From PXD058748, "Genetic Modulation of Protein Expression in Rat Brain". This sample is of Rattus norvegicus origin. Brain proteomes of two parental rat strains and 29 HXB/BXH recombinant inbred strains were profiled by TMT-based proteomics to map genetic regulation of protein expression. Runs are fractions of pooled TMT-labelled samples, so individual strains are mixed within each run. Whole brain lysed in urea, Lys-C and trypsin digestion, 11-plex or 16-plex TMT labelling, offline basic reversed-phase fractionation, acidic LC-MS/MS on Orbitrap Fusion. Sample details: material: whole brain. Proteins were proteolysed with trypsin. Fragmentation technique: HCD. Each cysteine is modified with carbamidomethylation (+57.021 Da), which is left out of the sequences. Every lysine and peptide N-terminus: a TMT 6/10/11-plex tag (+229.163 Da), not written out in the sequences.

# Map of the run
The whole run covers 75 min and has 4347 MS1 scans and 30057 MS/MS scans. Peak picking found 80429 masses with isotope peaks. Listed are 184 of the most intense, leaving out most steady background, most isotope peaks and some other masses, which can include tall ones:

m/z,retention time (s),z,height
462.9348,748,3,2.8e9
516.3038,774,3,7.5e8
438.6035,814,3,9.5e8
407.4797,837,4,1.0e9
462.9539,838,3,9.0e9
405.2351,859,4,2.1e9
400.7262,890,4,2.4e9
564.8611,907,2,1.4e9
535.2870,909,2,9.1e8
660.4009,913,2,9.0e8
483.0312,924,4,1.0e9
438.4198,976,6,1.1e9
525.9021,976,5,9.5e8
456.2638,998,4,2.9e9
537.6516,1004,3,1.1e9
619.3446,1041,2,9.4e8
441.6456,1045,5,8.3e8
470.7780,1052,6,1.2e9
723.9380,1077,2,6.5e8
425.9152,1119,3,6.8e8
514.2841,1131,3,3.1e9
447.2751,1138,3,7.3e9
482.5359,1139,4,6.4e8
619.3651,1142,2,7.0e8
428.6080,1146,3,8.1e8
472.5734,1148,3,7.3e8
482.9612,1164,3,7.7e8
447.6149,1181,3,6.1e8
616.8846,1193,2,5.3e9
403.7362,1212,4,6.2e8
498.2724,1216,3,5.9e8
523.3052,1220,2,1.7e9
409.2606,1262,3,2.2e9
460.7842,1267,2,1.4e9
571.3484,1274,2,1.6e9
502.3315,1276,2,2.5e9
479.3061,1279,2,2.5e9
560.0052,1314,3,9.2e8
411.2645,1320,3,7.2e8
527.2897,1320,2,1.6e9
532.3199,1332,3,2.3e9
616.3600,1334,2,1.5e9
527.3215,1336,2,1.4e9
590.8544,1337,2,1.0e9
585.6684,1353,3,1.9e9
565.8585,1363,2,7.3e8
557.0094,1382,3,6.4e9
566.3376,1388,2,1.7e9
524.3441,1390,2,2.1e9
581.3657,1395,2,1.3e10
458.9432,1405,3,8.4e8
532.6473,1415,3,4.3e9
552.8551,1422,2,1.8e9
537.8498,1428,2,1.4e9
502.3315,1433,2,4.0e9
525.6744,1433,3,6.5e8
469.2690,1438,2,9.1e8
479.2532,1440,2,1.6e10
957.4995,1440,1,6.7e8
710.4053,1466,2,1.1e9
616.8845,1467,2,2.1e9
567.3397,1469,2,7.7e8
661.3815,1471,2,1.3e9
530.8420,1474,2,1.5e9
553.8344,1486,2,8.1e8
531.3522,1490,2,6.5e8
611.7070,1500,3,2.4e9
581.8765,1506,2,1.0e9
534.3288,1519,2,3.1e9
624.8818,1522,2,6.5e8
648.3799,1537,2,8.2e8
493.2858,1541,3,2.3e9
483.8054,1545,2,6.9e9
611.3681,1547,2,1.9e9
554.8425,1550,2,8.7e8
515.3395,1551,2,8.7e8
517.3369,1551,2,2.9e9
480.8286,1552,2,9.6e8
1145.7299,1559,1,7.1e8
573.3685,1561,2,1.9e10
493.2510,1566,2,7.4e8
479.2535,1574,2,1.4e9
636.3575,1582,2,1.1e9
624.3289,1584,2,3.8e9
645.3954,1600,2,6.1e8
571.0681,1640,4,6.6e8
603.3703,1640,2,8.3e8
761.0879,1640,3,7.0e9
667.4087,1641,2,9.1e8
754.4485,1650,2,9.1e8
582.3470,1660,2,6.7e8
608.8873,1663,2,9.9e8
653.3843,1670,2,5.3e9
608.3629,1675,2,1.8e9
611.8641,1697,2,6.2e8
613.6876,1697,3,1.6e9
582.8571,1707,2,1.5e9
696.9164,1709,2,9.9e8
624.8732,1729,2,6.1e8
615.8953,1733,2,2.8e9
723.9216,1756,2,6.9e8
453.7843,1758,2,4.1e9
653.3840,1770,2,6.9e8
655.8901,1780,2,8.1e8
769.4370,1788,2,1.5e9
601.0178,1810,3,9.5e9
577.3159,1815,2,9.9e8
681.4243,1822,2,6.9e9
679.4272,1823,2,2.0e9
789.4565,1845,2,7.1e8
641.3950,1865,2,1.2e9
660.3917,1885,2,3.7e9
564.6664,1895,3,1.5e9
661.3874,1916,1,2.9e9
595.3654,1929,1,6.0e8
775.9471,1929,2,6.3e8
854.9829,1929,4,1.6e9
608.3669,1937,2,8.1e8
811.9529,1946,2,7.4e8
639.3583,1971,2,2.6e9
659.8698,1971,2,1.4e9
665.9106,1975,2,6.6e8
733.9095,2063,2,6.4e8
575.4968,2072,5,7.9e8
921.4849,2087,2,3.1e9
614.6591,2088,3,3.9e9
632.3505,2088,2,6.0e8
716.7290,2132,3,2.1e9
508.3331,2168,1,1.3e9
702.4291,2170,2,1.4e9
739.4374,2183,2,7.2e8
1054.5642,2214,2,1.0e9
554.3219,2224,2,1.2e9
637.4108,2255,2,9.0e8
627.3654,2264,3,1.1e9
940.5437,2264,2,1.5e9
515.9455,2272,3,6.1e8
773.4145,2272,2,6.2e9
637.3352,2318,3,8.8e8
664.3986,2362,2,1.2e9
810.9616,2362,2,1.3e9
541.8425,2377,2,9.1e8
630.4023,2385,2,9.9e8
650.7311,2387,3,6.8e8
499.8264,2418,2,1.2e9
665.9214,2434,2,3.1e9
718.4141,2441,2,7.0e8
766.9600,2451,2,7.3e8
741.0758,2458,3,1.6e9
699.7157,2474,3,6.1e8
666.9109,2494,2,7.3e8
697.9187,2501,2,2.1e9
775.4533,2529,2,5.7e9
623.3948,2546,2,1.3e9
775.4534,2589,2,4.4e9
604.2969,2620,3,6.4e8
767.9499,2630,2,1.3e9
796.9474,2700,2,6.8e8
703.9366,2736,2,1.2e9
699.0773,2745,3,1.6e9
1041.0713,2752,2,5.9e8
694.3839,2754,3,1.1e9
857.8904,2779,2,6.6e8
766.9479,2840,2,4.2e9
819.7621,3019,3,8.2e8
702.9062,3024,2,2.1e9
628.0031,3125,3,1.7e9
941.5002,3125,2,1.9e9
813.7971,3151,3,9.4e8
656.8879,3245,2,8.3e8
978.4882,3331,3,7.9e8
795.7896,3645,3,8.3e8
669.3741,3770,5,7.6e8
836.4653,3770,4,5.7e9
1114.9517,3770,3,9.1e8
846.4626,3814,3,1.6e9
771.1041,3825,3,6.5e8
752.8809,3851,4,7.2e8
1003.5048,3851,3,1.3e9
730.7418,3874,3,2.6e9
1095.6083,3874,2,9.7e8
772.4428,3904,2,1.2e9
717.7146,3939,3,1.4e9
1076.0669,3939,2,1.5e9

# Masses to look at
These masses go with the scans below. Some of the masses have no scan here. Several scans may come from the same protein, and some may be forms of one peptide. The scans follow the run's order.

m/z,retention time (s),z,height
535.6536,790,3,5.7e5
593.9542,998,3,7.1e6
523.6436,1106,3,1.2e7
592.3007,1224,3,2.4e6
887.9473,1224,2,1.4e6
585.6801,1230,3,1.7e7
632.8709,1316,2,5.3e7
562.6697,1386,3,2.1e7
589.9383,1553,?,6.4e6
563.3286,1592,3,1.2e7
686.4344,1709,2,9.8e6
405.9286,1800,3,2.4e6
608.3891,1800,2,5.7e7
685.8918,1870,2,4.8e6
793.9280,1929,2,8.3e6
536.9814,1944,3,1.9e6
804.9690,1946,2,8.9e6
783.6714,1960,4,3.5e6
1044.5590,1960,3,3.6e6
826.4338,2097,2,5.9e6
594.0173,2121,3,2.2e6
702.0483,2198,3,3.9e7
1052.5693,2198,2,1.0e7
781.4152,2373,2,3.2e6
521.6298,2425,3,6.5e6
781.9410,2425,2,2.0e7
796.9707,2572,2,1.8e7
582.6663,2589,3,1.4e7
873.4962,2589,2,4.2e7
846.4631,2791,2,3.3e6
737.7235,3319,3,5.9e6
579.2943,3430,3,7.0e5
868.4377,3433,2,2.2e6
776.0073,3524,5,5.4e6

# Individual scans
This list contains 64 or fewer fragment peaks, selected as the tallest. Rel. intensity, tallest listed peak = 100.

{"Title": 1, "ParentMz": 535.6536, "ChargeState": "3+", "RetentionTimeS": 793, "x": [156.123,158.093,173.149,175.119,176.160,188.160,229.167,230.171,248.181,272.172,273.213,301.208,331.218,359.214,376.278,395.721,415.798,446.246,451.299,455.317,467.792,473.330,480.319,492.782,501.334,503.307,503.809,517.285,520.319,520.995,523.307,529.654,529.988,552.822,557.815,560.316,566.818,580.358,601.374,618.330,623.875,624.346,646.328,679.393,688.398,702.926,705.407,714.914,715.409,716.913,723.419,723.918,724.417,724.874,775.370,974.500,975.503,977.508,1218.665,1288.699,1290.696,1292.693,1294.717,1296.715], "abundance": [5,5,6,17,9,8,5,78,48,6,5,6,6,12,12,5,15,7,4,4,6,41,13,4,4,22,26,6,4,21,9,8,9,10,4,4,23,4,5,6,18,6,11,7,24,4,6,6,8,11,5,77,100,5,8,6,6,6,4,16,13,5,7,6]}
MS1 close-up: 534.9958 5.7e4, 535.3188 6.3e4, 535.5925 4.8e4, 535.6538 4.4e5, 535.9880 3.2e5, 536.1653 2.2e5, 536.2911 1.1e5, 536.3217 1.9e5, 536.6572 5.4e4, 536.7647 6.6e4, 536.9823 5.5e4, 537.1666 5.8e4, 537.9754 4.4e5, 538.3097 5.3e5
Ion assignments:
y1+ 376.278
y2+ 473.330
y3++ 415.798
y4++ 480.319
y6++ 580.358
y7++ 623.875
b1+ 359.214
b2+ 446.246
b3+ 517.285
b4+ 646.328
b5+ 775.370
b6++ 566.818
y2-H2O+ 455.317
b6-H2O++ 557.815
a1+ 331.218
a4+ 618.330
prec-H2O+++ 529.654
intact tag 230.171
prec-H2O+++ isotope 529.988
Match: ESAEEKPK (confident, 99%)

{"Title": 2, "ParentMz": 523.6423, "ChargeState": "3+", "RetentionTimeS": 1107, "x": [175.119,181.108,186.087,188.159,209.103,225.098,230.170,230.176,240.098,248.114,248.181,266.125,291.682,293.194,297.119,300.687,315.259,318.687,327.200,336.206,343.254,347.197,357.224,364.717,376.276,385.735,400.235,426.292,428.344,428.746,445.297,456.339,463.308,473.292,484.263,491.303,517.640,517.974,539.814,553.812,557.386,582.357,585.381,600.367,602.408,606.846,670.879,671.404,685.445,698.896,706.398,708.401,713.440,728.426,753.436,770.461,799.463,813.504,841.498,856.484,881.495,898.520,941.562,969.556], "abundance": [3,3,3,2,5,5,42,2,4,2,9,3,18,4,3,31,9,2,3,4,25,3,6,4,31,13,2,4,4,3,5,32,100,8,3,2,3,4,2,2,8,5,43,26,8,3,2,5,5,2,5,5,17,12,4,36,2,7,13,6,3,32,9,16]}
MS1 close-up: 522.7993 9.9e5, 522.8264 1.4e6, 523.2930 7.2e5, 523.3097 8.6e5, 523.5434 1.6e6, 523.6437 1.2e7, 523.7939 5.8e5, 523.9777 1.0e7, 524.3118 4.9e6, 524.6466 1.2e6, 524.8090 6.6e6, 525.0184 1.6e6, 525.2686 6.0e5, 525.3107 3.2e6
Ion assignments:
y1+ 376.276
y2+ 463.308
y3+ 600.367
y3++ 300.687
y4+ 671.404
y4++ 336.206
y5+ 728.426
y5++ 364.717
y6+ 799.463
y6++ 400.235
y7+ 856.484
y7++ 428.746
b1+ 343.254
b2+ 456.339
b3+ 585.381
b4+ 713.440
b5+ 770.461
b6+ 841.498
b7+ 898.520
b8+ 969.556
b9++ 553.812
y2-H2O+ 445.297
y3-H2O+ 582.357
y3-H2O++ 291.682
y4-H2O++ 327.200
y8-NH3++ 484.263
b5-NH3+ 753.436
b7-NH3+ 881.495
a1+ 315.259
a2+ 428.344
a3+ 557.386
a4+ 685.445
a6+ 813.504
a8+ 941.562
prec-H2O+++ 517.640
internal AH-CO 181.108
internal QG 186.087
internal AH 209.103
internal HS 225.098
internal GAH 266.125
intact tag 230.170
prec-H2O+++ isotope 517.974
Match: LLEQGAGAHSK (confident, 99%)

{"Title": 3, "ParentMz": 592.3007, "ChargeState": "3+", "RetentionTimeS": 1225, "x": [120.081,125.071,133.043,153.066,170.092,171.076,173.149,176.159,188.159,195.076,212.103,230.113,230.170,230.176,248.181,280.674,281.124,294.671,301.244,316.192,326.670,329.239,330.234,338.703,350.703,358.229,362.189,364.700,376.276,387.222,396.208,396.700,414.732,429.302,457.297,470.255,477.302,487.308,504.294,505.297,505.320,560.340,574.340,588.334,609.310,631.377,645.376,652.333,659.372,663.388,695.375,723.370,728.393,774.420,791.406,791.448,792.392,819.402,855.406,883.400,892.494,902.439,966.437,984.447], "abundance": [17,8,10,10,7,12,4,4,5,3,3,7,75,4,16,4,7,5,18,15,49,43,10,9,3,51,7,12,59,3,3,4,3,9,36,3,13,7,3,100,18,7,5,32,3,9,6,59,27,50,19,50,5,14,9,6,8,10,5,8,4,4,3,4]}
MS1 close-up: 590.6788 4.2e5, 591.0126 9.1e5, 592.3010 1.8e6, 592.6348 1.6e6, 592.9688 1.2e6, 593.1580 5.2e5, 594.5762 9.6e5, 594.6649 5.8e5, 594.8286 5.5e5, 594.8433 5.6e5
Ion assignments:
y1+ 376.276
y2+ 505.320
y4+ 663.388
y5+ 791.448
y6+ 892.494
b1+ 358.229
b2+ 505.297
b3+ 652.333
b4+ 723.370
b5+ 883.400
b6+ 984.447
y2-H2O+ 487.308
y3-H2O+ 574.340
y4-H2O+ 645.376
y5-NH3+ 774.420
y5-H2O++ 387.222
b3-CH4SO+ 588.334
b4-CH4SO+ 659.372
b5-CH4SO+ 819.402
b6-H2O+ 966.437
a1+ 330.234
a2+ 477.302
a4+ 695.375
a5+ 855.406
internal TQ-H2O 212.103
internal TQ 230.113
Imm-F 120.081
Imm-C(cam) 133.043
intact tag 230.170
Match: QFM(+15.99)ACTQASEK (confident, 99%)

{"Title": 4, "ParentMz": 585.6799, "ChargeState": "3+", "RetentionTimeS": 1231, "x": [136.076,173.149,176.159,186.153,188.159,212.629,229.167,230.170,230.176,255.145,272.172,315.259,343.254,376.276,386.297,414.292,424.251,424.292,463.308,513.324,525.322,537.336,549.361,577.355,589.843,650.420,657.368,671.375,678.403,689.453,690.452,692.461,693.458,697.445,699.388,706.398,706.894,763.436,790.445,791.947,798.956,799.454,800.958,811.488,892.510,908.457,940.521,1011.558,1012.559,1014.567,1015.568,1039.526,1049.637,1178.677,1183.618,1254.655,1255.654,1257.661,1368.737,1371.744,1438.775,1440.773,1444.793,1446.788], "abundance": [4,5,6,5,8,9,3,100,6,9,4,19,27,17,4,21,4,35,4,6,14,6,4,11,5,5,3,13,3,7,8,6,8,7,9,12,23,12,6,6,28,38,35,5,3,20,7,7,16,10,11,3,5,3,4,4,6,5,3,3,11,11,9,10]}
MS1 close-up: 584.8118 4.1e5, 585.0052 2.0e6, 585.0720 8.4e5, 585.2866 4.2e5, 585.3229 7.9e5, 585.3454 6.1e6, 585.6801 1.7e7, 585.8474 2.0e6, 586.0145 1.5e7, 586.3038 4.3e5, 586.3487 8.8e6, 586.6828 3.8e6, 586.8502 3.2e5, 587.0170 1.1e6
Ion assignments:
y1+ 376.276
y3++ 424.292
y5+ 1049.637
y5++ 525.322
y6+ 1178.677
y6++ 589.843
y7++ 671.375
y8++ 706.894
b1+ 343.254
b2+ 414.292
b3+ 577.355
b4+ 706.398
b6+ 908.457
a1+ 315.259
a2+ 386.297
a3+ 549.361
a4+ 678.403
Imm-Y 136.076
intact tag 230.170
Match: LAYESDNKK (confident, 99%)

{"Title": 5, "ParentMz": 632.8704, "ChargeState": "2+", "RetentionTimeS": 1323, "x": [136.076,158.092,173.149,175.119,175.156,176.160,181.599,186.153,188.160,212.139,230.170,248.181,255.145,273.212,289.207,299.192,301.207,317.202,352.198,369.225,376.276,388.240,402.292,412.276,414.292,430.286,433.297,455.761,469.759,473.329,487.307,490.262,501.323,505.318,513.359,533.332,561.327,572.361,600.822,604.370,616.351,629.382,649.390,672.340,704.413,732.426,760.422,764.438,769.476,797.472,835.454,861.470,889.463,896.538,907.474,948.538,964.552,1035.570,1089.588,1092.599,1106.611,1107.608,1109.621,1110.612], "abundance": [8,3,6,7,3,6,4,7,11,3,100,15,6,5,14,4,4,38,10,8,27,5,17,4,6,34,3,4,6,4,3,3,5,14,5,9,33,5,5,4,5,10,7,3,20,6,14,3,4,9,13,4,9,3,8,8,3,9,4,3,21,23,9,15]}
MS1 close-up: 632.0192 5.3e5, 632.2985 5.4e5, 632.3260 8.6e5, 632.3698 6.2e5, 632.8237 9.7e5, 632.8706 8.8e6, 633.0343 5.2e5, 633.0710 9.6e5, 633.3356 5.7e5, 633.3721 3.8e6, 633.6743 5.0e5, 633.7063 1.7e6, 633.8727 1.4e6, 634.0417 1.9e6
Ion assignments:
y1+ 376.276
y2+ 505.318
y4+ 704.413
y5+ 835.454
y6+ 948.538
b1+ 317.202
b2+ 430.286
b3+ 561.327
b5+ 760.422
b6+ 889.463
y2-H2O+ 487.307
y3-NH3+ 616.351
b2-H2O+ 412.276
a1+ 289.207
a2+ 402.292
a3+ 533.332
a5+ 732.426
a6+ 861.470
intact tag 230.170
Match: SLMAQEK (probable, 90%)

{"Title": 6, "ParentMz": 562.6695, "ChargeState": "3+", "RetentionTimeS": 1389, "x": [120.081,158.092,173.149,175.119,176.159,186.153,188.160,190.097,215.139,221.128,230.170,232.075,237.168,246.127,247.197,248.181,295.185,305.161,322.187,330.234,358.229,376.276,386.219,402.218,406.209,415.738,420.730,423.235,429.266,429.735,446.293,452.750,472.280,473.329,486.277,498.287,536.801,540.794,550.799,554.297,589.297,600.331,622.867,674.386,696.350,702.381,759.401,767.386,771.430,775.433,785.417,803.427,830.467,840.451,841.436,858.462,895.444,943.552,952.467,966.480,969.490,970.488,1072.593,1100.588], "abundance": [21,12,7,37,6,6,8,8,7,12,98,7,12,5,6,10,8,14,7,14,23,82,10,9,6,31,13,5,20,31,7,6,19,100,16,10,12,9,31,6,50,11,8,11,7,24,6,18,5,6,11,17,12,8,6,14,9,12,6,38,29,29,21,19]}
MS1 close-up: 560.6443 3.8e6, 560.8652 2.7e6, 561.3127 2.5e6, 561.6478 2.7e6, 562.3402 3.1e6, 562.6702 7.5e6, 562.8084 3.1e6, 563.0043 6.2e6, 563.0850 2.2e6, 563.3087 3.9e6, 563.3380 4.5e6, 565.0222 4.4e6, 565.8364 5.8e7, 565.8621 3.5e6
Ion assignments:
y1+ 376.276
y2+ 473.329
y2++ 237.168
y4++ 358.229
b6+ 771.430
b6++ 386.219
b7+ 858.462
b7++ 429.735
b8++ 486.277
b9+ 1100.588
b9++ 550.799
b4-NH3+ 600.331
b7-H2O+ 840.451
b7-NH3+ 841.436
b7-H2O++ 420.730
a7+ 830.467
a9+ 1072.593
intact tag 230.170
Match: RGSSPGSLEIPK (confident, 99%)
Further peaks fit a co-eluting peptide: QACLTFR (2+), giving y1+ 175.119, y2+ 322.187, y3+ 423.235, b2+ 429.266, b3+ 589.297, y5+ 696.350, b4+ 702.381, y6+ 767.386, b5+ 803.427

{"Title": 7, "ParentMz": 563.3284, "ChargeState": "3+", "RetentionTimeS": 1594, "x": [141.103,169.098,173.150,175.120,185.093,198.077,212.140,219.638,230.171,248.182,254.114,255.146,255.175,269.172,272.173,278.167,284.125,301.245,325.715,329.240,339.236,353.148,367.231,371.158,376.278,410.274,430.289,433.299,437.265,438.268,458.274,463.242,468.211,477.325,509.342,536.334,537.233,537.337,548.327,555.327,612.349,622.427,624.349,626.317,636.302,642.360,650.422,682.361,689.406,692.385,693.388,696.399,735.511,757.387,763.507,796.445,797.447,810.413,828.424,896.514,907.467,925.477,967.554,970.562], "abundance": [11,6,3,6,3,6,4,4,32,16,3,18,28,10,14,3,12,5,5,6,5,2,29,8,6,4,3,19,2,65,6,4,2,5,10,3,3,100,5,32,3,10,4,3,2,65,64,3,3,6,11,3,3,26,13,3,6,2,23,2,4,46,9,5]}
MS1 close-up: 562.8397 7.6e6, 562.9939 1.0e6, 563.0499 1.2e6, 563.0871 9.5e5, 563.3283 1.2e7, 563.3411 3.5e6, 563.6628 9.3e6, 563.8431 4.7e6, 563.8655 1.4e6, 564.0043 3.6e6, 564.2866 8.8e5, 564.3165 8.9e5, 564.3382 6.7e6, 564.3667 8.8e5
Ion assignments:
y1+ 175.120
y2+ 272.173
y4+ 458.274
y5+ 555.327
y5++ 278.167
y6+ 642.360
y7+ 757.387
y8+ 828.424
y9+ 925.477
y9++ 463.242
b1+ 367.231
b2+ 438.268
b2++ 219.638
b3+ 537.337
b3++ 269.172
b4+ 650.422
b4++ 325.715
b5+ 763.507
y2-NH3+ 255.146
y6-H2O+ 624.349
y8-H2O+ 810.413
y9-H2O+ 907.467
a1+ 339.236
a2+ 410.274
a3+ 509.342
a4+ 622.427
a5+ 735.511
internal PA-CO 141.103
internal PA 169.098
internal SP 185.093
internal PAD 284.125
internal PADS 371.158
internal PADSP 468.211
intact tag 230.171
Match: HAVLLPADSPSVPR (confident, 99%)

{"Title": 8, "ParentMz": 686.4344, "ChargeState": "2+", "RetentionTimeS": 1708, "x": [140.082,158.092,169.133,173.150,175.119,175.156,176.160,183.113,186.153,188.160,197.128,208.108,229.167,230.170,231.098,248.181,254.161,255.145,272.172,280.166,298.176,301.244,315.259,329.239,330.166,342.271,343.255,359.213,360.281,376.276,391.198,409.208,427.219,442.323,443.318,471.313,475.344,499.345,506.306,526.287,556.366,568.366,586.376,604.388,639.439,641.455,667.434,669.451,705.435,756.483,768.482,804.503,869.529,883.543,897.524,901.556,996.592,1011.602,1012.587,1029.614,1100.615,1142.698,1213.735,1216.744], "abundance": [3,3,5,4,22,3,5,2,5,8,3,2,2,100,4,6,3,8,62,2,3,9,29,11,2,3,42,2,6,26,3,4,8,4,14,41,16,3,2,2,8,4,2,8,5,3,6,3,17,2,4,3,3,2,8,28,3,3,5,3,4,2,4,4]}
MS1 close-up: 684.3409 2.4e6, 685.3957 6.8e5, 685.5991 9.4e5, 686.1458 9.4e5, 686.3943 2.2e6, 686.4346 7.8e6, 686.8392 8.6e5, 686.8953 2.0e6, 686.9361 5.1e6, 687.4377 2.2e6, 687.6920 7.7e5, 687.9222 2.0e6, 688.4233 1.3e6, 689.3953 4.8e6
Ion assignments:
y1+ 376.276
y2+ 475.344
y3+ 604.388
y4+ 705.435
y5+ 804.503
y6+ 901.556
y7+ 1029.614
b1+ 343.255
b2+ 471.313
b3+ 568.366
b4+ 667.434
b5+ 768.482
b6+ 897.524
b7+ 996.592
y3-H2O+ 586.376
y6-H2O+ 883.543
y7-H2O+ 1011.602
y7-NH3+ 1012.587
y7-H2O++ 506.306
a1+ 315.259
a2+ 443.318
a4+ 639.439
a6+ 869.529
internal PV-CO 169.133
internal PV 197.128
internal TE 231.098
internal PVT-H2O 280.166
internal PVT 298.176
internal VTE 330.166
internal PVTE 427.219
internal PVTEV 526.287
intact tag 230.170
Match: LQPVTEVK (confident, 99%)

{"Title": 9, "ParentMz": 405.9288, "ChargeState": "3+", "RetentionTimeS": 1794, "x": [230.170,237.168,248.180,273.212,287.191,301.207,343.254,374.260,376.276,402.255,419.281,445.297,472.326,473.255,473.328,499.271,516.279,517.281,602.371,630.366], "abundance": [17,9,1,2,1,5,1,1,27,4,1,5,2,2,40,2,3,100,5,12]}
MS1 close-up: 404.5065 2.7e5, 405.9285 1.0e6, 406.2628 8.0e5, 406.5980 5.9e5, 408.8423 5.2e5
Ion assignments:
y1+ 376.276
y2+ 473.328
y2++ 237.168
b1+ 301.207
b2+ 402.255
b3+ 517.281
b4+ 630.366
b3-H2O+ 499.271
a1+ 273.212
a2+ 374.260
a4+ 602.371
intact tag 230.170
Match: ATDILPK (probable, 95%)

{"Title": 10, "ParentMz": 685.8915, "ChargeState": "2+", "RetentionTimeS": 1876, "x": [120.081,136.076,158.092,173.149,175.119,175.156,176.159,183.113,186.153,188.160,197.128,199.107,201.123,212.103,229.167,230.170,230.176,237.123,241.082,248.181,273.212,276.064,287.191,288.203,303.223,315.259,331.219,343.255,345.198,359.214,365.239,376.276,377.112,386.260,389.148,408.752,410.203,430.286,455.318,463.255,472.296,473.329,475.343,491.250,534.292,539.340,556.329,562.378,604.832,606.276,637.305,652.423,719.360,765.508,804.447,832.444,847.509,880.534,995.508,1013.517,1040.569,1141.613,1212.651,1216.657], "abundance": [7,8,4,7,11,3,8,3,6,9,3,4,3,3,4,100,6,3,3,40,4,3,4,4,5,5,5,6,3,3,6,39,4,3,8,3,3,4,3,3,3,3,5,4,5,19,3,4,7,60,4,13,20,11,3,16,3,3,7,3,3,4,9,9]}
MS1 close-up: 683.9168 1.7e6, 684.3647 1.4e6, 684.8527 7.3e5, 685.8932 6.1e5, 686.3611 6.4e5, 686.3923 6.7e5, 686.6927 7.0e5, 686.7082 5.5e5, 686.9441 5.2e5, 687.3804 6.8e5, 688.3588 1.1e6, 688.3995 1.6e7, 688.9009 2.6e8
Ion assignments:
y1+ 376.276
y2+ 539.340
y3+ 652.423
y4+ 765.508
y5+ 880.534
y6+ 1040.569
b1+ 331.219
b2+ 491.250
b3+ 606.276
b4+ 719.360
b5+ 832.444
b6+ 995.508
a1+ 303.223
a2+ 463.255
a5+ 804.447
internal CDI 389.148
Imm-Y 136.076
intact tag 230.170
Match: TCDILYK (confident, 99%)

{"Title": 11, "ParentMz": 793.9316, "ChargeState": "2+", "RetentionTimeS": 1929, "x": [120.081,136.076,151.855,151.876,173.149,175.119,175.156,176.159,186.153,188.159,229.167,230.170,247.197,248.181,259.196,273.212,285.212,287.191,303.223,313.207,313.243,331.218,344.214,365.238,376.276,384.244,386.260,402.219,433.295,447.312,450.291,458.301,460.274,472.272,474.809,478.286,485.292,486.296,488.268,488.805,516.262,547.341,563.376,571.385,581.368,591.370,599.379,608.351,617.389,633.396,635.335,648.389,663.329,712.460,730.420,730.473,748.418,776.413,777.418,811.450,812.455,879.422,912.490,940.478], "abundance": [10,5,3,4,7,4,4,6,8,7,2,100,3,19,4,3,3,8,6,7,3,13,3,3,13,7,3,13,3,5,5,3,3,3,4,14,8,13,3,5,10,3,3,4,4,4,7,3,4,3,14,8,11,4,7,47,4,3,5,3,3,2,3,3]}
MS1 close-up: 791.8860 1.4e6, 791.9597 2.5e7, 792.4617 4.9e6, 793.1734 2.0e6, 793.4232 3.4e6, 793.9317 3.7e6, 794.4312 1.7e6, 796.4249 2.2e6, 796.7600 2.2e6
Ion assignments:
y1+ 376.276
y2+ 433.295
y3+ 547.341
y4+ 648.389
y5+ 811.450
b1+ 287.191
b2+ 402.219
b3+ 516.262
b4+ 663.329
b5+ 776.413
a1+ 259.196
a3+ 488.268
a4+ 635.335
a5+ 748.418
Imm-F 120.081
Imm-Y 136.076
intact tag 230.170
Match: GDNFLYTNGK (confident, 99%)

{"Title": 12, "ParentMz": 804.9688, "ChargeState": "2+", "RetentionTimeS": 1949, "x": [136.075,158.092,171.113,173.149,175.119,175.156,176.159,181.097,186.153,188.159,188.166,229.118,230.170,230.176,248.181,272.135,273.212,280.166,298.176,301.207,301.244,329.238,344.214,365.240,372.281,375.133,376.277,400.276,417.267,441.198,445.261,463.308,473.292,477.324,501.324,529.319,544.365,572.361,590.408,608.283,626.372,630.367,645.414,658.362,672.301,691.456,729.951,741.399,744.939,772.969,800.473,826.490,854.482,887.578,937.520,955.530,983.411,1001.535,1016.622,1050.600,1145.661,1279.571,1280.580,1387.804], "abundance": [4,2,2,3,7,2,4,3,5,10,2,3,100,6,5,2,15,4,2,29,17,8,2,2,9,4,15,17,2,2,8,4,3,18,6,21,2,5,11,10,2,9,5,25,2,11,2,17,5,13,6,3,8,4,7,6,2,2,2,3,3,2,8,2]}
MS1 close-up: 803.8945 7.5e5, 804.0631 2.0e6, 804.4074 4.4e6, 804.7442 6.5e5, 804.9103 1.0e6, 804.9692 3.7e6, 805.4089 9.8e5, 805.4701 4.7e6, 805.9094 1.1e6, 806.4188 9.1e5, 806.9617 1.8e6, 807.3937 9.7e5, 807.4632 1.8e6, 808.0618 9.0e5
Ion assignments:
y1+ 376.277
y2+ 477.324
y3+ 590.408
y4+ 691.456
b1+ 301.207
b2+ 400.276
b3+ 529.319
b4+ 658.362
y6-CH4SO+ 887.578
y7-CH4SO+ 1016.622
y8-CH4SO+ 1145.661
b5-CH4SO+ 741.399
b6-CH4SO+ 854.482
b7-CH4SO+ 955.530
a1+ 273.212
a2+ 372.281
a3+ 501.324
a4+ 630.367
prec-CH4SO++ 772.969
intact tag 230.170
Match: AVEEM(+15.99)ITITK (confident, 99%)

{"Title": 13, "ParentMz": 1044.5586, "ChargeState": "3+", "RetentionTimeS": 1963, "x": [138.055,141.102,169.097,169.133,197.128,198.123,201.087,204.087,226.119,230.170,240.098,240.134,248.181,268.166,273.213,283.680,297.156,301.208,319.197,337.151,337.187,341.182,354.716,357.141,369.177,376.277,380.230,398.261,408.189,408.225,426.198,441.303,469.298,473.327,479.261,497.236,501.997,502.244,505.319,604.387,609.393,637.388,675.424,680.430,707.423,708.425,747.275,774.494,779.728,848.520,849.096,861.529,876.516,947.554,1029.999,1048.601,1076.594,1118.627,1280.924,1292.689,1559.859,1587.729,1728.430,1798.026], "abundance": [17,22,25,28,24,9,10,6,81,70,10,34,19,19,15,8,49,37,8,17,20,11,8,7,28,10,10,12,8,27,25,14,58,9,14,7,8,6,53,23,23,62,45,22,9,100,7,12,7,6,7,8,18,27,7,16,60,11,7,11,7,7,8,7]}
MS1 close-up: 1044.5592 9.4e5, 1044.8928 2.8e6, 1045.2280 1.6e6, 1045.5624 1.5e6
Ion assignments:
y2+ 505.319
y3+ 604.387
y4+ 675.424
y5+ 774.494
y6+ 861.529
y8+ 1118.627
y10+ 1292.689
y13+ 1559.859
b1+ 301.208
b2+ 398.261
b3+ 469.298
b5+ 637.388
b6+ 708.425
b8+ 876.516
b9+ 947.554
b10+ 1076.594
a1+ 273.213
a3+ 441.303
a5+ 609.393
a6+ 680.430
a8+ 848.520
a10+ 1048.601
internal PA-CO 141.102
internal PA 169.097
internal PV-CO 169.133
internal PV 197.128
internal PQ-CO 198.123
internal AE 201.087
internal PQ 226.119
internal APA 240.134
internal APV 268.166
internal PQA 297.156
internal PAPA 337.187
internal PAAE 369.177
internal PAPAA 408.225
internal AEPQ 426.198
internal PAAPAA 479.261
internal PQAEA 497.236
intact tag 230.170
Match: APAPAAPAAEPQAEAPVASSEQSVAVKE (confident, 99%)

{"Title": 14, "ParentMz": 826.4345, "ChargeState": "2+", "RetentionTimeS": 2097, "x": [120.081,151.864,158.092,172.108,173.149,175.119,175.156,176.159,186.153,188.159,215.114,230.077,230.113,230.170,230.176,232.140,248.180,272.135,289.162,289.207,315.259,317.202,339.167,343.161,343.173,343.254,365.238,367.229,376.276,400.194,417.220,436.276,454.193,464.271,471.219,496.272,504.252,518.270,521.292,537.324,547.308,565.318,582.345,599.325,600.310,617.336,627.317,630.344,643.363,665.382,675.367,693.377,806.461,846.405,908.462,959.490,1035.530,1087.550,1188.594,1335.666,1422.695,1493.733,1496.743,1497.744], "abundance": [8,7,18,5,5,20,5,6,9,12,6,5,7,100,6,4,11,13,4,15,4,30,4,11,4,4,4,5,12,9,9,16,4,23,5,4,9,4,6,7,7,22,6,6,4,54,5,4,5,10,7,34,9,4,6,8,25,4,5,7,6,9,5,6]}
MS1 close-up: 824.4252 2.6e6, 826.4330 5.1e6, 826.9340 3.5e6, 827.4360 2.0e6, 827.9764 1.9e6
Ion assignments:
y1+ 175.119
y2+ 232.140
y3+ 289.162
y5+ 417.220
y6+ 504.252
y7+ 617.336
y9+ 846.405
y10+ 959.490
y11+ 1087.550
y12+ 1188.594
y13+ 1335.666
b1+ 317.202
b2+ 464.271
b3+ 565.318
b4+ 693.377
b5+ 806.461
b7+ 1035.530
y1-NH3+ 158.092
y2-NH3+ 215.114
y3-NH3+ 272.135
y4-NH3+ 343.173
y5-NH3+ 400.194
y7-H2O+ 599.325
y7-NH3+ 600.310
b3-H2O+ 547.308
b4-H2O+ 675.367
a1+ 289.207
a2+ 436.276
a3+ 537.324
a4+ 665.382
internal ND 230.077
internal TQ 230.113
internal LND 343.161
internal QLND 471.219
Imm-F 120.081
intact tag 230.170
Match: SFTQLNDLSGAGGR (confident, 99%)

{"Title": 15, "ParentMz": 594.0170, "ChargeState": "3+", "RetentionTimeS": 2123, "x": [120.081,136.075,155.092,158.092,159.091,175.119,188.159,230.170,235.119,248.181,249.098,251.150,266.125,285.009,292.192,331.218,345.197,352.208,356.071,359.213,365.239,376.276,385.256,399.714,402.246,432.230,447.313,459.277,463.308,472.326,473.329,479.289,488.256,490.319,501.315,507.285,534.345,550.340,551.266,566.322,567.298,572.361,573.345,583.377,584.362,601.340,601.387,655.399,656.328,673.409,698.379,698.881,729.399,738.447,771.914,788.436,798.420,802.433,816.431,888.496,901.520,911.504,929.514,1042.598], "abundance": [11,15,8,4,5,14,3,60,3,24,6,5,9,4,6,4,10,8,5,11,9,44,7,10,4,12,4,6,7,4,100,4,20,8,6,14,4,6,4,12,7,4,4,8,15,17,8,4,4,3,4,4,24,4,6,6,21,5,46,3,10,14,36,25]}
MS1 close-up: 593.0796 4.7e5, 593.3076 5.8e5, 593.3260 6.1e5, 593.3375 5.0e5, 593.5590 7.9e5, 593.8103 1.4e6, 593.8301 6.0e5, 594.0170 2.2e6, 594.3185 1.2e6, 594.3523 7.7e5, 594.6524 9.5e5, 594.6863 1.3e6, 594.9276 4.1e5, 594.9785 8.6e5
Ion assignments:
y1+ 376.276
y2+ 473.329
y3+ 601.387
y4+ 738.447
b1+ 359.213
b2+ 488.256
b3+ 601.340
b4+ 729.399
b5+ 816.431
b6+ 929.514
b7+ 1042.598
y3-H2O+ 583.377
y3-NH3+ 584.362
b5-H2O+ 798.420
b6-H2O+ 911.504
a1+ 331.218
a3+ 573.345
a5+ 788.436
a6+ 901.520
internal LH 251.150
internal HQ 266.125
intact tag 230.170
Match: EELQSLLHQPK (confident, 99%)

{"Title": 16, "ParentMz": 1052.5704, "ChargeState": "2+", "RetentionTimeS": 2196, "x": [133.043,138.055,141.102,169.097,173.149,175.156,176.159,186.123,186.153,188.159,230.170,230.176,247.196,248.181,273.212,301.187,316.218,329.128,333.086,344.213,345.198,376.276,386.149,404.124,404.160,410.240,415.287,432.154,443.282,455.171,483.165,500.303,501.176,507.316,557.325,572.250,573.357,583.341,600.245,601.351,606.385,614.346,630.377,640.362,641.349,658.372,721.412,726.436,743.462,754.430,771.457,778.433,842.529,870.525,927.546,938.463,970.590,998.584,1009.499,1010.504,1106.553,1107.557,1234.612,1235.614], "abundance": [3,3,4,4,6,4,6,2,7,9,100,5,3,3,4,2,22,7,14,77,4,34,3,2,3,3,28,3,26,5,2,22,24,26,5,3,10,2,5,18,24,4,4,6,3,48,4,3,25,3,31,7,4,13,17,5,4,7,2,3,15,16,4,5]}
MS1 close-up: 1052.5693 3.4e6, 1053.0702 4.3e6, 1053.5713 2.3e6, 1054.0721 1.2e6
Ion assignments:
y1+ 376.276
y2+ 507.316
y3+ 606.385
y4+ 721.412
y5+ 778.433
y6+ 938.463
y7+ 1009.499
y8+ 1106.553
y10+ 1234.612
b1+ 344.213
b2+ 443.282
b3+ 500.303
b4+ 601.351
b5+ 658.372
b6+ 771.457
b7+ 870.525
b8+ 927.546
b9+ 998.584
b4-H2O+ 583.341
b5-H2O+ 640.362
b5-NH3+ 641.349
b6-NH3+ 754.430
a1+ 316.218
a2+ 415.287
a4+ 573.357
a5+ 630.377
a6+ 743.462
a7+ 842.529
a9+ 970.590
internal AP-CO 141.102
internal AP 169.097
internal PAC 329.128
internal CGD 333.086
internal PACG 386.149
internal ACGD 404.124
internal CGDV 432.154
internal PACGD 501.176
internal PACGDV 600.245
Imm-C(cam) 133.043
intact tag 230.170
y8+ isotope 1107.557
y10+ isotope 1235.614
Match: NVGTGLVGAPACGDVMK (confident, 99%)

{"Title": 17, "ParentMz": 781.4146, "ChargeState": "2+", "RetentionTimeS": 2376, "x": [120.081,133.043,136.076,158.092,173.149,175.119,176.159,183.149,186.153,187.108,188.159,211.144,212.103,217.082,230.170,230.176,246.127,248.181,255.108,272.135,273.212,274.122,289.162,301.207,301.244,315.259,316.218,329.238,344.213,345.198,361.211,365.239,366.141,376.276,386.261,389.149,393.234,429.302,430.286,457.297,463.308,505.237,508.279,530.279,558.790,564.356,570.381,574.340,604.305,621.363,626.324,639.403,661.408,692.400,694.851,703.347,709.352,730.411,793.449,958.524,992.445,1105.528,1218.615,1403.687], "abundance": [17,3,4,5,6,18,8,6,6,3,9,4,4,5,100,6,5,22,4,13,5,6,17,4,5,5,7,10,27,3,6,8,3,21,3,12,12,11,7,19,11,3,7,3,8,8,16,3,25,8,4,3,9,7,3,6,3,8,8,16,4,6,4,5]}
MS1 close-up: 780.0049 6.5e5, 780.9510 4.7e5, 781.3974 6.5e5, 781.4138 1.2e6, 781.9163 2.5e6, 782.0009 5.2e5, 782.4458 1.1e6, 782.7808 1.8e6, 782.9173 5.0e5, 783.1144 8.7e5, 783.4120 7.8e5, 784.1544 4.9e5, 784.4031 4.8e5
Ion assignments:
y1+ 175.119
y2+ 289.162
y4+ 505.237
y5+ 604.305
y8+ 992.445
y9+ 1105.528
y10+ 1218.615
b1+ 344.213
b2+ 457.297
b3+ 570.381
b4+ 730.411
b6+ 958.524
y1-NH3+ 158.092
y2-NH3+ 272.135
a1+ 316.218
a2+ 429.302
internal CLD 389.149
Imm-C(cam) 133.043
intact tag 230.170
Match: NLLCLDVSENR (confident, 99%)

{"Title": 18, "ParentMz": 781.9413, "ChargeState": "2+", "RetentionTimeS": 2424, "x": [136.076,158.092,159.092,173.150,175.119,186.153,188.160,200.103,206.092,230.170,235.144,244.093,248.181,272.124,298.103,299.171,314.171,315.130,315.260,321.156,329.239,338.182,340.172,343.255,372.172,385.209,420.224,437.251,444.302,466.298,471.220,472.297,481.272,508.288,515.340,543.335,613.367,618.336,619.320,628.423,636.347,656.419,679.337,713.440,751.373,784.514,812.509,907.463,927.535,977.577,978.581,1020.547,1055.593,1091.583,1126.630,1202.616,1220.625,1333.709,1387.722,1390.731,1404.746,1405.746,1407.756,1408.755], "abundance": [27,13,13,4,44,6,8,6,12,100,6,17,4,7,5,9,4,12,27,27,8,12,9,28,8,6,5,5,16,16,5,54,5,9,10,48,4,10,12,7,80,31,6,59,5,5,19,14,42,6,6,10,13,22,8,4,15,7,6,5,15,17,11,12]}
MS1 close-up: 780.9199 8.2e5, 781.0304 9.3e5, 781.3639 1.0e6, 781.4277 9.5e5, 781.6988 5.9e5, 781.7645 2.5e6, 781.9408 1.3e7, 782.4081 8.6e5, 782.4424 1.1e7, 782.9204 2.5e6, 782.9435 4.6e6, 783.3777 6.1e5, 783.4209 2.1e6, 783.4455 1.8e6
Ion assignments:
y1+ 175.119
y2+ 338.182
y3+ 437.251
y4+ 508.288
y5+ 636.347
y6+ 751.373
y8+ 907.463
y9+ 1020.547
y10+ 1091.583
y11+ 1220.625
b1+ 343.255
b2+ 472.297
b3+ 543.335
b4+ 656.419
b5+ 713.440
b6+ 812.509
b7+ 927.535
b8+ 1055.593
b9+ 1126.630
y1-NH3+ 158.092
y2-NH3+ 321.156
y3-NH3+ 420.224
y5-NH3+ 619.320
y11-H2O+ 1202.616
a1+ 315.260
a2+ 444.302
a3+ 515.340
a4+ 628.423
a6+ 784.514
internal QA 200.103
internal DQ 244.093
internal GVD 272.124
internal QAV 299.171
internal EAL 314.171
internal DQA 315.130
internal LGVD 385.209
Imm-Y 136.076
intact tag 230.170
Match: LEALGVDQAVYR (confident, 99%)

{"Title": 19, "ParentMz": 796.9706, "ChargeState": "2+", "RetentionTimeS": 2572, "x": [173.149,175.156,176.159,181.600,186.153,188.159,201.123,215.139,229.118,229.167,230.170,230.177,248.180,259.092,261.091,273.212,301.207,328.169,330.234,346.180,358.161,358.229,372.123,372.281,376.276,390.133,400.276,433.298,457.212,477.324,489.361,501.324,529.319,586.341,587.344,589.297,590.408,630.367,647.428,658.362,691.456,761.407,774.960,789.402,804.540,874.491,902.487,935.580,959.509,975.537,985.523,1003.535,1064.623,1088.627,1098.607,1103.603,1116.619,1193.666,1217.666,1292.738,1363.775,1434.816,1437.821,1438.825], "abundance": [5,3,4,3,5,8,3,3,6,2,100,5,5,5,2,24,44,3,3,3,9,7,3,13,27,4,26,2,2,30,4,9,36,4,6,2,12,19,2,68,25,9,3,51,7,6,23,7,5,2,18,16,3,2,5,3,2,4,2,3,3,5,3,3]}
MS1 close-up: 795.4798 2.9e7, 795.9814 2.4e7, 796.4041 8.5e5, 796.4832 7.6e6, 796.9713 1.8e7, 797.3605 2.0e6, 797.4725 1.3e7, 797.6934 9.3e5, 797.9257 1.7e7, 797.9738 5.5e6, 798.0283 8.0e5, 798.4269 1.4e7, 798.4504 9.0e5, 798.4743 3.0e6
Against scan 12, the neutral mass is about 16.00 Da lighter. The peaks in common include scan 12's b1+, b2+, b3+, b4+, y1+, y2+, y3+ and y4+.
Ion assignments:
y1+ 376.276
y2+ 477.324
y3+ 590.408
y4+ 691.456
y5+ 804.540
y6+ 935.580
y7+ 1064.623
y8+ 1193.666
y9+ 1292.738
b1+ 301.207
b2+ 400.276
b3+ 529.319
b4+ 658.362
b5+ 789.402
b6+ 902.487
b7+ 1003.535
b8+ 1116.619
b9+ 1217.666
b7-H2O+ 985.523
b8-H2O+ 1098.607
a1+ 273.212
a2+ 372.281
a3+ 501.324
a4+ 630.367
a5+ 761.407
a6+ 874.491
a7+ 975.537
a8+ 1088.627
internal VE-CO 201.123
internal IT 215.139
internal VE 229.118
internal EE 259.092
internal EM 261.091
internal MIT-H2O 328.169
internal MIT 346.180
internal VEE 358.161
internal EEM-H2O 372.123
internal EEM 390.133
intact tag 230.170
Match: AVEEMITITK (confident, 99%)

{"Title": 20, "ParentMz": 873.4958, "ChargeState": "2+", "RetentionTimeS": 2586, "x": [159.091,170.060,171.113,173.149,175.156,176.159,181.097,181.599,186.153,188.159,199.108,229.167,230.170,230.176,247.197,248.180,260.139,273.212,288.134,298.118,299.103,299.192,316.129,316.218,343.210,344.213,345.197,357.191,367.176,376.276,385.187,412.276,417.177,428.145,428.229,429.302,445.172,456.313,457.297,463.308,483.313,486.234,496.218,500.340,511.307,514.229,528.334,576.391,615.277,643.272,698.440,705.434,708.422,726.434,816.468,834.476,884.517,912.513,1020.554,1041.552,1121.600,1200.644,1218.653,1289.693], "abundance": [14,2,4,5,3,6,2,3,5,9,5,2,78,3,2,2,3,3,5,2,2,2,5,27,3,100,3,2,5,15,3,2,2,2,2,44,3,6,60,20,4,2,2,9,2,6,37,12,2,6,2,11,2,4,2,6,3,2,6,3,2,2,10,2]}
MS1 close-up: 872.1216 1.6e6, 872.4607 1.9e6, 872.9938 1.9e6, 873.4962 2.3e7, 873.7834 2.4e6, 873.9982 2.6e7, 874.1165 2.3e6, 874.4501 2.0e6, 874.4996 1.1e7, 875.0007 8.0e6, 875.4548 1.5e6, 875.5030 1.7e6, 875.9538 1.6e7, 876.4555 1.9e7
Ion assignments:
y1+ 376.276
y2+ 463.308
y3+ 576.391
y4+ 705.434
y5+ 834.476
y6+ 1020.554
y7+ 1121.600
y8+ 1218.653
y9+ 1289.693
b1+ 344.213
b2+ 457.297
b3+ 528.334
b5+ 726.434
b6+ 912.513
b7+ 1041.552
y5-H2O+ 816.468
y8-H2O+ 1200.644
b3-NH3+ 511.307
b5-H2O+ 708.422
a1+ 316.218
a2+ 429.302
a3+ 500.340
a5+ 698.440
a6+ 884.517
internal PT-CO 171.113
internal PT-H2O 181.097
internal PT 199.108
internal TW-CO 260.139
internal TW 288.134
internal WE-H2O 298.118
internal WE 316.129
internal PTW-H2O 367.176
internal PTW 385.187
internal TWE 417.177
internal WEE 445.172
internal PTWE 514.229
internal PTWEE 643.272
Imm-W 159.091
intact tag 230.170
Match: NLAPTWEELSK (confident, 99%)

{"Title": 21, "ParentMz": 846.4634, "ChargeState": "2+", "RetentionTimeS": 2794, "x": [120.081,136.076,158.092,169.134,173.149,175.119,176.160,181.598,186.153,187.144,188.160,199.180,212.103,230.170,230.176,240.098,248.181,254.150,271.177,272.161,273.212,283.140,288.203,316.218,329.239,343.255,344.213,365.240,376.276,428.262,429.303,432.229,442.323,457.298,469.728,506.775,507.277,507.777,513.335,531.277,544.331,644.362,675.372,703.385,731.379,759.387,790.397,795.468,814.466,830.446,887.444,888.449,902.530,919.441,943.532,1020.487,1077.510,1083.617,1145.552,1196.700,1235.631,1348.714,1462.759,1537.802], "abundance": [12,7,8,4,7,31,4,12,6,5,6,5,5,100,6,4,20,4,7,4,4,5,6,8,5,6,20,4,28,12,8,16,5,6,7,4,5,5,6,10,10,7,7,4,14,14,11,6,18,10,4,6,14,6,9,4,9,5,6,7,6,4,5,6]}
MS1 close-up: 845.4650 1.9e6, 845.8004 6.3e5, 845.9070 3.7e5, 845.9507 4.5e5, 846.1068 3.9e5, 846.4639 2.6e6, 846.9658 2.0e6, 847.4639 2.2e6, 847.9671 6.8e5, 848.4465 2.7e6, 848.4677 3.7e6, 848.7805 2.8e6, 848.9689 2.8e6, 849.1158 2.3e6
Ion assignments:
y1+ 175.119
y2+ 288.203
y8+ 902.530
y11+ 1235.631
y12+ 1348.714
b1+ 344.213
b2+ 457.298
b3+ 544.331
b4+ 675.372
b5+ 790.397
b6+ 919.441
b7+ 1020.487
b8+ 1077.510
y1-NH3+ 158.092
y2-NH3+ 271.177
a1+ 316.218
a2+ 429.303
internal TGL-H2O 254.150
internal TGL 272.161
intact tag 230.170
Match: NLSMDETGLTILR (confident, 99%)

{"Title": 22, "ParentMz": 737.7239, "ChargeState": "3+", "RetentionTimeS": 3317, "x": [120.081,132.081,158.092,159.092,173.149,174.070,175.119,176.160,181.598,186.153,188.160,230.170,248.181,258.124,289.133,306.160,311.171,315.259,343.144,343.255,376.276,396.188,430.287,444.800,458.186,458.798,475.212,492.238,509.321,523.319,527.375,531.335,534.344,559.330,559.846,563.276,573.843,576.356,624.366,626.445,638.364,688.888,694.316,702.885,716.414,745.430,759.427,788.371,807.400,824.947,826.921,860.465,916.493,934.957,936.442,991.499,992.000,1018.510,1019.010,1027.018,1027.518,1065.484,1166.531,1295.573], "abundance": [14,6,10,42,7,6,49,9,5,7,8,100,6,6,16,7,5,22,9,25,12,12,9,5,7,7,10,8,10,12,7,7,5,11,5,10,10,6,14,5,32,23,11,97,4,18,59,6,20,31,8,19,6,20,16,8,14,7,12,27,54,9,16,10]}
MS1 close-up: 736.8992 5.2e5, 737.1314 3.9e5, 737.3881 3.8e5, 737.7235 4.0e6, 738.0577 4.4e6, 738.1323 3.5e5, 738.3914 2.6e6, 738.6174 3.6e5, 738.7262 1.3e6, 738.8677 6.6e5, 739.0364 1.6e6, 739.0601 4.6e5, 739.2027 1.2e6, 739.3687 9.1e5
Ion assignments:
y1+ 175.119
y2+ 306.160
y3+ 492.238
y4+ 563.276
y5+ 694.316
y6+ 807.400
y7+ 936.442
y8+ 1065.484
y9+ 1166.531
y10+ 1295.573
y11++ 826.921
y13++ 934.957
b1+ 343.255
b2+ 430.287
b3+ 559.330
b4++ 458.798
b5++ 523.319
b6++ 573.843
b7++ 638.364
b8++ 702.885
b9++ 759.427
b10++ 824.947
b11++ 860.465
y1-NH3+ 158.092
y2-NH3+ 289.133
y3-NH3+ 475.212
a1+ 315.259
a3+ 531.335
internal AW 258.124
Imm-W 159.092
intact tag 230.170
Match: LSEKETEELMAWMR (confident, 99%)

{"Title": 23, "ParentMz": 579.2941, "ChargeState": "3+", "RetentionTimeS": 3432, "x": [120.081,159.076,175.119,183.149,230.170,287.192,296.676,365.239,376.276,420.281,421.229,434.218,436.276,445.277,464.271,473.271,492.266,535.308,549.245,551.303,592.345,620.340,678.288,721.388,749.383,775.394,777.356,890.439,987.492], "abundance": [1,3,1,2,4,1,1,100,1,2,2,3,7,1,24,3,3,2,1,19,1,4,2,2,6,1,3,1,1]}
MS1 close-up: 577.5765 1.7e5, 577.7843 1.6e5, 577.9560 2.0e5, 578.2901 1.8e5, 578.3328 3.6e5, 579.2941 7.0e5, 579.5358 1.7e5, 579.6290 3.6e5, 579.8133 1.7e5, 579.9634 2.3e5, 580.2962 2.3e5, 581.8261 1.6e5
Ion assignments:
y1+ 175.119
y3+ 434.218
y4+ 549.245
y5+ 678.288
y6+ 777.356
y7+ 890.439
y8+ 987.492
b1+ 287.192
b2+ 473.271
b3+ 620.340
b4+ 749.383
a2+ 445.277
a3+ 592.345
a4+ 721.388
Imm-F 120.081
intact tag 230.170
Match: GWFEPLVEDMQR (probable, 90%)

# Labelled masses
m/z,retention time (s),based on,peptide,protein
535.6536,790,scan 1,ESAEEKPK,Basp1
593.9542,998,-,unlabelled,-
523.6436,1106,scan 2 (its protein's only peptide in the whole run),LLEQGAGAHSK,Tsc1 (rests on one peptide)
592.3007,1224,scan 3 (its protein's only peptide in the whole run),QFM(+15.99)ACTQASEK,Dcun1d2 (rests on one peptide)
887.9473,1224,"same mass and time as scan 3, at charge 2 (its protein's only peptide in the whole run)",QFM(+15.99)ACTQASEK,Dcun1d2 (rests on one peptide)
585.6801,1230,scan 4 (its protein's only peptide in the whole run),LAYESDNKK,Ttc19 (rests on one peptide)
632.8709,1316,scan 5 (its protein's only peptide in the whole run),SLMAQEK,Slc1a6 (rests on one peptide)
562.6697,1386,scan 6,RGSSPGSLEIPK,Ralgapa1
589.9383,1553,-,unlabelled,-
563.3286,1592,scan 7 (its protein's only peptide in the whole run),HAVLLPADSPSVPR,Sema4a (rests on one peptide)
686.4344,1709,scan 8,LQPVTEVK,Ralgapa1
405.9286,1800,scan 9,ATDILPK,Trap1
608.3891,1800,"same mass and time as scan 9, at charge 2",ATDILPK,Trap1
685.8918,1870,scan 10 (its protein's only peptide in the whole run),TCDILYK,S1pr1 (rests on one peptide)
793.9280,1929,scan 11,GDNFLYTNGK,Wdr1
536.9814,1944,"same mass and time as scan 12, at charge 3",AVEEM(+15.99)ITITK,Nefm
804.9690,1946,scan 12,AVEEM(+15.99)ITITK,Nefm
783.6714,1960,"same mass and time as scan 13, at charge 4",APAPAAPAAEPQAEAPVASSEQSVAVKE,Basp1
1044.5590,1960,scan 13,APAPAAPAAEPQAEAPVASSEQSVAVKE,Basp1
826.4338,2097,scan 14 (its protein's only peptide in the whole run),SFTQLNDLSGAGGR,Cacna1g (rests on one peptide)
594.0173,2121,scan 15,EELQSLLHQPK,Pbxip1
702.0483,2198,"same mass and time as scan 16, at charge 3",NVGTGLVGAPACGDVMK,Iscu
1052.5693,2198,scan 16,NVGTGLVGAPACGDVMK,Iscu
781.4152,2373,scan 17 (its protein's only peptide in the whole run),NLLCLDVSENR,Lrrc1 (rests on one peptide)
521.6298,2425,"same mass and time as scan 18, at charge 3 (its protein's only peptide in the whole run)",LEALGVDQAVYR,Ccdc43 (rests on one peptide)
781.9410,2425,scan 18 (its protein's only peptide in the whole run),LEALGVDQAVYR,Ccdc43 (rests on one peptide)
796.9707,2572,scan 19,AVEEMITITK,Nefm
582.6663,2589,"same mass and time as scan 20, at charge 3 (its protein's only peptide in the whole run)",NLAPTWEELSK,Txndc5 (rests on one peptide)
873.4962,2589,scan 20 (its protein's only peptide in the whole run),NLAPTWEELSK,Txndc5 (rests on one peptide)
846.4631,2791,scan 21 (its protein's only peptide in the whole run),NLSMDETGLTILR,Unc13c (rests on one peptide)
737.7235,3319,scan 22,LSEKETEELMAWMR,Trap1
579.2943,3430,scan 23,GWFEPLVEDMQR,Apoe
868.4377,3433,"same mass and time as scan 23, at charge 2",GWFEPLVEDMQR,Apoe
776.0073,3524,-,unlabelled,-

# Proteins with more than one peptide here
- Scans 1 and 13: 2 peptides of Brain acid soluble protein 1 (Basp1, Q05175). These scans cover residues 53-60 and 193-220 of its 220 residues.
- Scans 6 and 8: 2 peptides of Ral GTPase-activating protein subunit alpha-1 (Ralgapa1, O55007). These scans cover residues 857-868 and 1486-1493 of its 2035 residues.
- Scans 9 and 22: 2 peptides of Heat shock protein 75 kDa, mitochondrial (Trap1, Q5XHZ0). These scans cover residues 378-384 and 576-589 of its 706 residues.